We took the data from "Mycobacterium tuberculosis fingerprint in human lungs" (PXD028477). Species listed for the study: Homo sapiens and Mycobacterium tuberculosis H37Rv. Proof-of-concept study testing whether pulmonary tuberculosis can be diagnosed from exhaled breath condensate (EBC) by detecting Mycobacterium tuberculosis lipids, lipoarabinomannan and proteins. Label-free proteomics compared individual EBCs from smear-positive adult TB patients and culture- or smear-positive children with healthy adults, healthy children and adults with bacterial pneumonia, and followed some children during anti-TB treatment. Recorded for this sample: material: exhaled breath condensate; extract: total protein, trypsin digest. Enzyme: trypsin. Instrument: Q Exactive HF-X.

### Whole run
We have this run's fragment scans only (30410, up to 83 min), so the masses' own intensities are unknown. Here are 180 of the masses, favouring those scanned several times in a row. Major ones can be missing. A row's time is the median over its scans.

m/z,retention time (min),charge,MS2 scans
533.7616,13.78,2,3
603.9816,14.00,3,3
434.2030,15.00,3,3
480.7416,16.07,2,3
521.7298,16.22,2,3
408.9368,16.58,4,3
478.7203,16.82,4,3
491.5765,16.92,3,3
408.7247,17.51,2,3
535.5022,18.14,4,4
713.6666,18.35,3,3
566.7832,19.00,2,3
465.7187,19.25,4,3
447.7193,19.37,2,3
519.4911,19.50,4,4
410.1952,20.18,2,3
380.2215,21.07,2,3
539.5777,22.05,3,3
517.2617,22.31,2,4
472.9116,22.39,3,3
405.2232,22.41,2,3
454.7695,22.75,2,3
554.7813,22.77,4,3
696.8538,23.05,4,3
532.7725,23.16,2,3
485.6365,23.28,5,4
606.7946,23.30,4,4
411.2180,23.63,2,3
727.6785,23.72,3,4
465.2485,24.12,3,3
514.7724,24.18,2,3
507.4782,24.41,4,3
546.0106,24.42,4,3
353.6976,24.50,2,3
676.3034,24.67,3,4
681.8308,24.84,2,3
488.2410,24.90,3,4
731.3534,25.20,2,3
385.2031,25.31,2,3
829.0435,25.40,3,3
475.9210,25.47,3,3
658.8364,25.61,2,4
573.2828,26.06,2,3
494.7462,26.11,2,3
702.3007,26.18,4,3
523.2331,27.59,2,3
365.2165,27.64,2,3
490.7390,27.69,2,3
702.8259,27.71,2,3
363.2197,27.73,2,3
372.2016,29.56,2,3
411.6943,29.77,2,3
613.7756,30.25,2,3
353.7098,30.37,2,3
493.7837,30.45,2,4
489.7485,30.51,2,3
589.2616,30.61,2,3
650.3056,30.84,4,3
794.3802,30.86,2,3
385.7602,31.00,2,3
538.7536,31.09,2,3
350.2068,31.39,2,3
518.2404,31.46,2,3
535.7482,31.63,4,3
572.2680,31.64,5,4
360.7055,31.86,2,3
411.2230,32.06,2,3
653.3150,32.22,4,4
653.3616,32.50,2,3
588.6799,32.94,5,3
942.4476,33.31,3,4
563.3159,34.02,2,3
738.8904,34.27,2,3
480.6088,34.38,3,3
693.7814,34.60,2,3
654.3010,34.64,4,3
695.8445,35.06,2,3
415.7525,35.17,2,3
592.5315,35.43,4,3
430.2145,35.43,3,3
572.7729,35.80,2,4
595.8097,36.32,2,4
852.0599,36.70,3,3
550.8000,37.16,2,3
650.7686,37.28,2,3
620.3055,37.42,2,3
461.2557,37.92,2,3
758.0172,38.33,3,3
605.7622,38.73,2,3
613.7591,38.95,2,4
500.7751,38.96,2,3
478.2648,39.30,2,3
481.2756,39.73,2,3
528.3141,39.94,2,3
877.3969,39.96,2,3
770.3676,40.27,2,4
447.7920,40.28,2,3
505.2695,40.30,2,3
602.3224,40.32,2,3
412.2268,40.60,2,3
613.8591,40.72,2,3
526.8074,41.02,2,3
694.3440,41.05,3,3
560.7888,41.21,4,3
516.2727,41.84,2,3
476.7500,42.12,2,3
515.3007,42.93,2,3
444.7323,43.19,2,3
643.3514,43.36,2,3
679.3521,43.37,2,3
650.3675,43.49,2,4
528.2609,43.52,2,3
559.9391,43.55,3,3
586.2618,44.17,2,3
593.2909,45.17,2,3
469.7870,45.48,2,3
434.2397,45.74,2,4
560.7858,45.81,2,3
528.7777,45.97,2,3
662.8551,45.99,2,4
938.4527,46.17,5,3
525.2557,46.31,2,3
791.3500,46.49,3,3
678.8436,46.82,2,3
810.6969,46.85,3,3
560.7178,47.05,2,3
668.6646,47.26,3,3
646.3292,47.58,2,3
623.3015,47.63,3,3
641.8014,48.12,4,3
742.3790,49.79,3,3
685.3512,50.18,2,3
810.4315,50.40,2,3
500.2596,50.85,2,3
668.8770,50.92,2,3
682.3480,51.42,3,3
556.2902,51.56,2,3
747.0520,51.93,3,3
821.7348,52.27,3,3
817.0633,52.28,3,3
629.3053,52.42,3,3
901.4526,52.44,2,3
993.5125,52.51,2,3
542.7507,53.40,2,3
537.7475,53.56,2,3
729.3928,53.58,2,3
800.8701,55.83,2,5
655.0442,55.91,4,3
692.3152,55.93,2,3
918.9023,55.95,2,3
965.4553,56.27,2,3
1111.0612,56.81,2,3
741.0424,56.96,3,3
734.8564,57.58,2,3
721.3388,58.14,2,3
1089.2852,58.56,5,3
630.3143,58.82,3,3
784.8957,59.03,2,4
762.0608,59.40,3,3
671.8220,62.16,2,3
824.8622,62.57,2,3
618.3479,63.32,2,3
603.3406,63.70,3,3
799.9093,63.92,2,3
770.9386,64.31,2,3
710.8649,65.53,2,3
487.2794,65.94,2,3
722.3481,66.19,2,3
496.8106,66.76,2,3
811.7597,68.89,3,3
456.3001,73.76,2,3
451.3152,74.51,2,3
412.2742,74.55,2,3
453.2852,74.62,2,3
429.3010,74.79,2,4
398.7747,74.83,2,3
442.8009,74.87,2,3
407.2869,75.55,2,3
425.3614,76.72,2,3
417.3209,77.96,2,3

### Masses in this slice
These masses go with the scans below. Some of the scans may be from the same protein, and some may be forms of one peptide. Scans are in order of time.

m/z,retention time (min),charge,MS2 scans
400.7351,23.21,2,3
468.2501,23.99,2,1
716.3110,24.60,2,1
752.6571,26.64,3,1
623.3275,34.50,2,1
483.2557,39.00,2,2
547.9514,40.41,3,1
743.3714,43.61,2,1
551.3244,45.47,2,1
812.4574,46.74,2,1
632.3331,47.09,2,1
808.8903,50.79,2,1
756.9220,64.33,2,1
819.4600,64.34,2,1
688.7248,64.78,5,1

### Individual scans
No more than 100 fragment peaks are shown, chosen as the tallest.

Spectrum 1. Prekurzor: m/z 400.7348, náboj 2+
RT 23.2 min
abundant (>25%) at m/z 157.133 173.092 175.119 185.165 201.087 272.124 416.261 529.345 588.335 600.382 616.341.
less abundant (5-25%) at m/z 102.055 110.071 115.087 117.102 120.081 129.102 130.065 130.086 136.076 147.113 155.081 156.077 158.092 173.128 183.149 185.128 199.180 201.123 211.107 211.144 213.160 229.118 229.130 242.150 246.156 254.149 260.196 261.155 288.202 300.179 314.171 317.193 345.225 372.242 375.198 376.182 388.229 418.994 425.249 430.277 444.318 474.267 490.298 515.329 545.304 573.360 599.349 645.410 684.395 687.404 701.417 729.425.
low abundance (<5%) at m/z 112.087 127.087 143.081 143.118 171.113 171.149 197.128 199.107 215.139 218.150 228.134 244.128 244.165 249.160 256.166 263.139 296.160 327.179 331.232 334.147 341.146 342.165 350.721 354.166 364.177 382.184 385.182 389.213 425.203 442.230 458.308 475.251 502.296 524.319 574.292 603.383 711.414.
Peak identities: [(175.12, "y1"), (288.20, "y2"), (345.23, "y3"), (416.26, "y4"), (529.35, "y5"), (600.38, "y6"), (729.43, "y7"), (201.09, "b2"), (272.12, "b3"), (158.09, "y1-NH3"), (711.41, "y7-H2O"), (173.09, "a2"), (244.13, "a3"), (242.15, "int(IAG)"), (256.17, "int(AIA)"), (296.16, "int(EAI-H2O)"), (314.17, "int(EAI)"), (102.06, "imm. E"), (112.09, "imm. R-NH3")]
Best match: AEAIAGLR [0.55]; else AEALGLAR [0.35]
From: Phenolphthiocerol/phthiocerol polyketide synthase subunit D (ppsD, P9WQE3), if the peptide is right

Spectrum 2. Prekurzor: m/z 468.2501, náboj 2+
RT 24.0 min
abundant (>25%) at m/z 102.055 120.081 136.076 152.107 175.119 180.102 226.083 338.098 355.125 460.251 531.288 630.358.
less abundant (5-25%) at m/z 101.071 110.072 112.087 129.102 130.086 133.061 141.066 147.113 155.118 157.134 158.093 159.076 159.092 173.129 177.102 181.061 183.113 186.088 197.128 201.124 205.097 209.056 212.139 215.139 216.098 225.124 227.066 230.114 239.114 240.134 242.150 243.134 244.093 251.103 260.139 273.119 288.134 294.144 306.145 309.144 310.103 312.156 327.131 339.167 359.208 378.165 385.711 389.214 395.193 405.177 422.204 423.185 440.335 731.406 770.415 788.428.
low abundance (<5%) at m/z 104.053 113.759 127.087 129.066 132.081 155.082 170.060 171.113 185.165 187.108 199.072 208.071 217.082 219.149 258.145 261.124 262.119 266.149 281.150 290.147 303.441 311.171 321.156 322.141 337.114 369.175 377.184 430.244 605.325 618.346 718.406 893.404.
Peak identities: [(175.12, "y1"), (290.15, "y2"), (389.21, "y3"), (460.25, "y4"), (531.29, "y5"), (266.15, "y5^2"), (630.36, "y6"), (731.41, "y7"), (788.43, "y8"), (205.10, "b2"), (306.15, "b3"), (158.09, "y1-NH3"), (273.12, "y2-NH3"), (770.42, "y8-H2O"), (385.71, "y8-H2O^2"), (288.13, "b3-H2O"), (177.10, "a2"), (240.13, "int(GTV-H2O)"), (242.15, "int(VAA)"), (258.15, "int(GTV)"), (112.09, "imm. R-NH3"), (120.08, "imm. F")]
Best match: FGTVAAVDR [0.99]
From: Phenolphthiocerol/phthiocerol polyketide synthase subunit C (ppsC, P96202)

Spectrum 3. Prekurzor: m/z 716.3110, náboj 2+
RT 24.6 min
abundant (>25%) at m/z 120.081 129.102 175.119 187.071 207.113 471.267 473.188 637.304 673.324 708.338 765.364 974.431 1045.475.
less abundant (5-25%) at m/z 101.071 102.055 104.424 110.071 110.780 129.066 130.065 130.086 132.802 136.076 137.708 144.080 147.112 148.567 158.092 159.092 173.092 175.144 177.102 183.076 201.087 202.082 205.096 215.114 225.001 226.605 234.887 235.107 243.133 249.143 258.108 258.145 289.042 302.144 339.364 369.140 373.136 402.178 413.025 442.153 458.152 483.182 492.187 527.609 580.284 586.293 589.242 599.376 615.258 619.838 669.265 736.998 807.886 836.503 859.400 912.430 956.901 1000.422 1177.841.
Peak identities: [(175.12, "y1"), (471.27, "y4"), (586.29, "y5"), (673.32, "y6"), (859.40, "y7"), (974.43, "y8"), (1045.48, "y9"), (201.09, "b2"), (258.11, "b3"), (158.09, "y1-NH3"), (183.08, "b2-H2O"), (369.14, "b4-H2O"), (102.06, "a1"), (173.09, "a2"), (373.14, "int(GEAD)"), (101.07, "imm. Q"), (159.09, "imm. W")]
Best match: EAGEADWSDPQAR [0.99]
From: Conserved alanine and arginine rich protein (Rv2731, I6XF60)

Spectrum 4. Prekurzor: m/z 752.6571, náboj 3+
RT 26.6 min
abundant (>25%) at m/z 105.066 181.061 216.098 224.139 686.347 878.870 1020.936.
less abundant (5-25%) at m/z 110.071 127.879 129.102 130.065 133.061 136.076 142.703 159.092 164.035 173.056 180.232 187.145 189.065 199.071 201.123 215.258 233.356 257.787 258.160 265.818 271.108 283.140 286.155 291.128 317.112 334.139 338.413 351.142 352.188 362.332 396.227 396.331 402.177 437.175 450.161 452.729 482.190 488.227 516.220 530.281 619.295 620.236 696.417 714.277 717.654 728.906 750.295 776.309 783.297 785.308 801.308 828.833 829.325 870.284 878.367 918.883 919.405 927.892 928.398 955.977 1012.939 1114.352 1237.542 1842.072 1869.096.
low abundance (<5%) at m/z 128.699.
Peak identities: -
Best match: no peptide assigned

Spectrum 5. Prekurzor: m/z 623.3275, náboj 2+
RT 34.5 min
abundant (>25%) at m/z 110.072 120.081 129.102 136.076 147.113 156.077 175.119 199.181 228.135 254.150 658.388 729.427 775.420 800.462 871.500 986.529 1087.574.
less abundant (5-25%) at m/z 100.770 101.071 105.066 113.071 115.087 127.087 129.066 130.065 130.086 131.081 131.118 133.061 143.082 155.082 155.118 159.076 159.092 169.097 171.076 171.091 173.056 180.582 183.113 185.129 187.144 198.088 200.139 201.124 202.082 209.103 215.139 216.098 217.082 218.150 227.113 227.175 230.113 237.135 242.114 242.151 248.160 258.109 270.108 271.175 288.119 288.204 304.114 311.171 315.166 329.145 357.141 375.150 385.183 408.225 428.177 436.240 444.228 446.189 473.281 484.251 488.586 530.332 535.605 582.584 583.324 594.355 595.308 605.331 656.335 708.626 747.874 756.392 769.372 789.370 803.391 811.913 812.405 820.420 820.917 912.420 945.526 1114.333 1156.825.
Peak identities: [(175.12, "y1"), (288.20, "y2"), (530.33, "y4"), (658.39, "y5"), (729.43, "y6"), (800.46, "y7"), (871.50, "y8"), (986.53, "y9"), (1087.57, "y10"), (159.08, "b2"), (375.15, "b4"), (446.19, "b5"), (271.18, "y2-NH3"), (242.11, "b3-H2O"), (357.14, "b4-H2O"), (428.18, "b5-H2O"), (131.08, "a2"), (258.11, "int(DAA)"), (270.11, "int(TDA-H2O)"), (288.12, "int(TDA)"), (304.11, "int(STD)"), (329.15, "int(AQE)"), (101.07, "imm. Q")]
Best match: ASTDAAAQELLR [0.99]
From: Conserved protein (Rv0443, O53728)

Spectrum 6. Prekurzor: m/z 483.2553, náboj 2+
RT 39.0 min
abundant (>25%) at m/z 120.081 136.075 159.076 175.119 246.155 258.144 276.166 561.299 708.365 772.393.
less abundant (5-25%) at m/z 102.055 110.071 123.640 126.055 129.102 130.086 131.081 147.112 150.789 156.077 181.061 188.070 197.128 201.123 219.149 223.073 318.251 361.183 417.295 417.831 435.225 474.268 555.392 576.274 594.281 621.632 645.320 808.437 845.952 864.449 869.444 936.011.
Peak identities: [(175.12, "y1"), (246.16, "y2"), (361.18, "y3"), (474.27, "y4"), (561.30, "y5"), (708.37, "y6"), (864.45, "y8"), (159.08, "b2"), (258.14, "b3"), (131.08, "a2"), (201.12, "int(SL)"), (120.08, "imm. F")]
Best match: TGVFSLDAR [0.99]
From: Phenolphthiocerol/phthiocerol polyketide synthase subunit C (ppsC, P96202)

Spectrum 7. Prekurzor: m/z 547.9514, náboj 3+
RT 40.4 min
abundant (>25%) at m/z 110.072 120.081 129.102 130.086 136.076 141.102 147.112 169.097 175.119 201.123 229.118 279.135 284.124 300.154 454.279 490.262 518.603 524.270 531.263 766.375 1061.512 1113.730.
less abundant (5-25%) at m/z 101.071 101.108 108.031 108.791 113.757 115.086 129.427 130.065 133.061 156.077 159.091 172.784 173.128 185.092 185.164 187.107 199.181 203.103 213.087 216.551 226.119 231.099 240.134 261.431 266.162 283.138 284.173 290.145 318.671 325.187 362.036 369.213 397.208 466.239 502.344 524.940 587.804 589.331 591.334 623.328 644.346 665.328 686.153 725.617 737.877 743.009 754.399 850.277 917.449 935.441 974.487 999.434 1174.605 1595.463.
Peak identities: [(147.11, "y1"), (284.17, "y2"), (454.28, "y4"), (591.33, "y5"), (754.40, "y6"), (917.45, "y7"), (974.49, "y8"), (1061.51, "y9"), (531.26, "y9^2"), (1174.61, "y10"), (587.80, "y10^2"), (644.35, "y11^2"), (524.27, "y14^3"), (169.10, "b2"), (240.13, "b3"), (129.10, "y1-H2O"), (130.09, "y1-NH3"), (266.16, "y2-H2O"), (141.10, "a2"), (284.12, "int(PAD)"), (300.15, "int(ADL)"), (397.21, "int(PADL)"), (101.11, "imm. K"), (110.07, "imm. H"), (136.08, "imm. Y")]
Best match: APADLLSGYYHAVHK [0.99]
From: Conserved protein (Rv0443, O53728)

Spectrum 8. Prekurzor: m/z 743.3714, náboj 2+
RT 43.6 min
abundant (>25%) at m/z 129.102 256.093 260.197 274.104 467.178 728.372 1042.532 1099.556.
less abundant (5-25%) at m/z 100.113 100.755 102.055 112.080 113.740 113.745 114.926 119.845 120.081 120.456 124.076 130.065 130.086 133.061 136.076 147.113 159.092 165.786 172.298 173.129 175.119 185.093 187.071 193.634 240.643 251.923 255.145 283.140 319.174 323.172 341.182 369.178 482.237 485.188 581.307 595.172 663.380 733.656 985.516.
Peak identities: [(175.12, "y1"), (319.17, "y3"), (482.24, "y4"), (581.31, "y5"), (728.37, "y6"), (985.52, "y9"), (1042.53, "y10"), (1099.56, "y11"), (187.07, "b2"), (274.10, "b3"), (256.09, "b3-H2O"), (369.18, "b4-H2O"), (102.06, "a1"), (120.08, "imm. F"), (136.08, "imm. Y")]
Best match: EGSIGGGTVFVYSGR [0.99]
From: Phenolphthiocerol/phthiocerol polyketide synthase subunit C (ppsC, P96202)

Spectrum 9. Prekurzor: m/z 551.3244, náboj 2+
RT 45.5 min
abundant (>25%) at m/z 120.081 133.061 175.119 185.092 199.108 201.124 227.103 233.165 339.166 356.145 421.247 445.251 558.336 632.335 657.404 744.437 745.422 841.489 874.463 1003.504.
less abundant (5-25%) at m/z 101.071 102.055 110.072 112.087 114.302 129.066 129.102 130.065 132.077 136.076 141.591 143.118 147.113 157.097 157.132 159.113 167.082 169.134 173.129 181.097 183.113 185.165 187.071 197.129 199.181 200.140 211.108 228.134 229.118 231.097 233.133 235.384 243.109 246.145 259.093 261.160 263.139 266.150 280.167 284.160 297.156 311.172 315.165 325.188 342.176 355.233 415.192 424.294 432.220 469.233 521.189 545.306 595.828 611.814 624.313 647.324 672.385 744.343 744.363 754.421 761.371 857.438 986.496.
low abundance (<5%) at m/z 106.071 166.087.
Peak identities: [(175.12, "y1"), (558.34, "y5"), (744.44, "y7"), (841.49, "y8"), (421.25, "y8^2"), (261.16, "b2"), (657.40, "b6"), (233.17, "a2"), (266.15, "int(PSV-H2O)"), (284.16, "int(PSV)"), (101.07, "imm. Q"), (112.09, "imm. R-NH3"), (120.08, "imm. F")]
Best match: LFPSVIAQAR [0.99]
From: Oxidoreductase (rutA_3, A0A655I1I2)

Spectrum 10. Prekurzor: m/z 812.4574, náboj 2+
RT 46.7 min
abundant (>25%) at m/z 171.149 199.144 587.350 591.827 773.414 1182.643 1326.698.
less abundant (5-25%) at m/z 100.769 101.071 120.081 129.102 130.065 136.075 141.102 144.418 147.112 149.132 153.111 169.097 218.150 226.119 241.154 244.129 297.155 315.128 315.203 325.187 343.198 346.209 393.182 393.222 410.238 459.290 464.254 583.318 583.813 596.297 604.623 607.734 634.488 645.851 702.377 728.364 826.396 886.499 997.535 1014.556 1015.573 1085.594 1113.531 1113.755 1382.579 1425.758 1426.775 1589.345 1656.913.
Peak identities: [(147.11, "y1"), (218.15, "y2"), (346.21, "y3"), (459.29, "y4"), (587.35, "y5"), (702.38, "y6"), (773.41, "y7"), (886.50, "y8"), (1014.56, "y9"), (1085.59, "y10"), (1182.64, "y11"), (591.83, "y11^2"), (1326.70, "y13"), (1425.76, "y14"), (199.14, "b2"), (129.10, "y1-H2O"), (997.54, "y9-NH3"), (583.32, "y11-NH3^2"), (171.15, "a2"), (141.10, "int(PA-CO)"), (169.10, "int(PA)"), (226.12, "int(VGS-H2O)"), (244.13, "int(VGS)"), (297.16, "int(PAQ)"), (315.13, "int(ADQ)"), (343.20, "int(VVGS)"), (410.24, "int(PAQI)"), (101.07, "imm. Q")]
Best match: VVVGSPAQIADQIQAK [0.99]
From: Oxidoreductase (rutA_3, A0A655I1I2)

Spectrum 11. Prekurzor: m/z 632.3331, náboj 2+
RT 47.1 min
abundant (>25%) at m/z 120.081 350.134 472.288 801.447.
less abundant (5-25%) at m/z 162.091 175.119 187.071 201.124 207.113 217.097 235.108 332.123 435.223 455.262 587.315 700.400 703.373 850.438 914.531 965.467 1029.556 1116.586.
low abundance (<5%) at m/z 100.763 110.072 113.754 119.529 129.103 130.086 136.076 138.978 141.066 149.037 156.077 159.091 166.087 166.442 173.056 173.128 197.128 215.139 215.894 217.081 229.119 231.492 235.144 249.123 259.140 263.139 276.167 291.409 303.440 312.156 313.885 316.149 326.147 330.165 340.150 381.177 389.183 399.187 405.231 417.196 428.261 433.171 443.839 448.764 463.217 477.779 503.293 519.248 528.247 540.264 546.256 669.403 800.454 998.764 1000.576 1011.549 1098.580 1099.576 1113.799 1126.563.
Peak identities: [(175.12, "y1"), (276.17, "y2"), (472.29, "y4"), (587.32, "y5"), (700.40, "y6"), (801.45, "y7"), (914.53, "y8"), (1029.56, "y9"), (1116.59, "y10"), (235.11, "b2"), (350.13, "b3"), (463.22, "b4"), (259.14, "y2-NH3"), (455.26, "y4-NH3"), (448.76, "y8-H2O^2"), (1011.55, "y9-H2O"), (1098.58, "y10-H2O"), (217.10, "b2-H2O"), (332.12, "b3-H2O"), (546.26, "b5-H2O"), (207.11, "a2"), (435.22, "a4"), (173.13, "int(VT-CO)"), (197.13, "int(PV)"), (201.12, "int(VT)"), (215.14, "int(LT)"), (229.12, "int(DL)"), (312.16, "int(DPV)"), (316.15, "int(SDL)"), (330.17, "int(DLT)"), (417.20, "int(SDLT)"), (120.08, "imm. F")]
Best match: FSDLTLDPVTR [0.99]
From: Response regulator MprA (mprA, P9WGM9)

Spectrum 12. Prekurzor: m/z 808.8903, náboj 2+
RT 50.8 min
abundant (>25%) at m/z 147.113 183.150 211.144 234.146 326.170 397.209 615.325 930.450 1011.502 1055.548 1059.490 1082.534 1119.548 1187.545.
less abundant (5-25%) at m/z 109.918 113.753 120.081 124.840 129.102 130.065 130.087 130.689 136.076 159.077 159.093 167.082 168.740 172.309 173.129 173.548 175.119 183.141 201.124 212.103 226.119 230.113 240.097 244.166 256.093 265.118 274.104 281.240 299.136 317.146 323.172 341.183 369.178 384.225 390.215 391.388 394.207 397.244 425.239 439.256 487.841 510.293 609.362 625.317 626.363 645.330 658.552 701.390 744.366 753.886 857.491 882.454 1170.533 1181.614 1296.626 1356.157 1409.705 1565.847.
Peak identities: [(147.11, "y1"), (390.22, "y3"), (615.33, "y5"), (744.37, "y6"), (930.45, "y7"), (1059.49, "y8"), (1187.55, "y9"), (159.08, "b2"), (230.11, "b3"), (317.15, "b4"), (129.10, "y1-H2O"), (130.09, "y1-NH3"), (1170.53, "y9-NH3"), (212.10, "b3-H2O"), (299.14, "b4-H2O"), (159.09, "imm. W")]
Best match: ASASLQEWEPQGWK [0.99]
From: ESX-5 secretion system protein EccE5 (eccE5, P9WJE3)

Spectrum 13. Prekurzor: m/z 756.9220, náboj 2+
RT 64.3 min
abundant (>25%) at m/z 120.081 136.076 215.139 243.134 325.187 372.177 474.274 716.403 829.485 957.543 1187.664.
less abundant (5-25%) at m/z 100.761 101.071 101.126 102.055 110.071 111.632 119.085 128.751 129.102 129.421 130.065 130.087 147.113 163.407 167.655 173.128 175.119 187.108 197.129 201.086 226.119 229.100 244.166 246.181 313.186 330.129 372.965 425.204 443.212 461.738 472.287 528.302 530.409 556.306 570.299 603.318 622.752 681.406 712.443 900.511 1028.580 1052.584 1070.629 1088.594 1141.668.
Peak identities: [(147.11, "y1"), (246.18, "y2"), (474.27, "y4"), (603.32, "y5"), (716.40, "y6"), (829.49, "y7"), (957.54, "y8"), (1070.63, "y9"), (1141.67, "y10"), (243.13, "b2"), (372.18, "b3"), (443.21, "b4"), (129.10, "y1-H2O"), (130.09, "y1-NH3"), (425.20, "b4-H2O"), (215.14, "a2"), (201.09, "int(EA)"), (229.10, "int(PM)"), (313.19, "int(ALQ)"), (330.13, "int(EEA)"), (101.07, "imm. Q"), (102.06, "imm. E")]
Best match: LEEALQILEPMVK [0.99]
From: Oxidoreductase (rutA_3, A0A655I1I2)

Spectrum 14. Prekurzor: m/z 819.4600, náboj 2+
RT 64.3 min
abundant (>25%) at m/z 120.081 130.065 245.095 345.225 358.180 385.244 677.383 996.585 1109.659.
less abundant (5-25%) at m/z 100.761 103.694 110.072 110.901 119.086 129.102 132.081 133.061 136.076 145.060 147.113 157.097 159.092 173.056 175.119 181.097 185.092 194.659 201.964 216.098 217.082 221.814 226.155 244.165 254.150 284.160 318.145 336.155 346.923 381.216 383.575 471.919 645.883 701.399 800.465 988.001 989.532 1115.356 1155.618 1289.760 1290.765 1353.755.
Peak identities: [(175.12, "y1"), (345.23, "y3"), (701.40, "y7"), (800.47, "y8"), (996.59, "y10"), (1109.66, "y11"), (1353.76, "y13"), (677.38, "y13^2"), (185.09, "b2"), (284.16, "b3"), (381.22, "b4"), (1289.76, "y13-CH4SO"), (157.10, "a2"), (358.18, "int(PM(+15.99)L)"), (1290.77, "y13-CH4SO M+1")]
Best match: SPVPM(+15.99)LPVVAVADGLR isolated at M+1 [0.98]
From: ESX-5 secretion system protein EccE5 (eccE5, P9WJE3)

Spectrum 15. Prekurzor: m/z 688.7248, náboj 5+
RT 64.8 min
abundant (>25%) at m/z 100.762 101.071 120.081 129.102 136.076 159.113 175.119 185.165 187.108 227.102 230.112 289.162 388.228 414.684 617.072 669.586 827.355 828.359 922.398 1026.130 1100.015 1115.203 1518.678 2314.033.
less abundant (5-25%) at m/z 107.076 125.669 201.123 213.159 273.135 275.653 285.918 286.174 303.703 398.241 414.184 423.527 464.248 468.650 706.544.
Peak identities: -
Best match: none found

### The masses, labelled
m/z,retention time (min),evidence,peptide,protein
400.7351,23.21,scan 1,AEAIAGLR (uncertain),"ppsD, if the peptide is right"
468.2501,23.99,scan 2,FGTVAAVDR,ppsC
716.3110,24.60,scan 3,EAGEADWSDPQAR,Conserved alanine and arginine rich protein (I6XF60)
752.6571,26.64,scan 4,unassigned,-
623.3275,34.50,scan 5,ASTDAAAQELLR,Conserved protein (O53728)
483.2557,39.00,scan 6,TGVFSLDAR,ppsC
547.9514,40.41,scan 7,APADLLSGYYHAVHK,Conserved protein (O53728)
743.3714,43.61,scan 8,EGSIGGGTVFVYSGR,ppsC
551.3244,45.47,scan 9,LFPSVIAQAR,Oxidoreductase (A0A655I1I2)
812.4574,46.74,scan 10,VVVGSPAQIADQIQAK,Oxidoreductase (A0A655I1I2)
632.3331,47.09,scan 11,FSDLTLDPVTR,mprA
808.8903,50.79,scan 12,ASASLQEWEPQGWK,eccE5
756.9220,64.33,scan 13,LEEALQILEPMVK,Oxidoreductase (A0A655I1I2)
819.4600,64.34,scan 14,SPVPM(+15.99)LPVVAVADGLR isolated at M+1,eccE5
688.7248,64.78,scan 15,unassigned,-

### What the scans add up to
- Scans 2, 6 and 8: 3 peptides of Phenolphthiocerol/phthiocerol polyketide synthase subunit C (ppsC, P96202). These scans cover residues 532-540, 564-578 and 2015-2023 of its 2188 residues.
- Scans 5 and 7: 2 peptides of Conserved protein (Rv0443, O53728). These scans cover residues 2-13 and 103-117 of its 171 residues.
- Scans 9, 10 and 13: 3 peptides of Oxidoreductase (rutA_3, A0A655I1I2). These scans cover residues 254-263, 371-383 and 489-504 of its 540 residues.
- Scans 12 and 14: 2 peptides of ESX-5 secretion system protein EccE5 (eccE5, P9WJE3). These scans cover residues 137-152 and 177-190 of its 406 residues.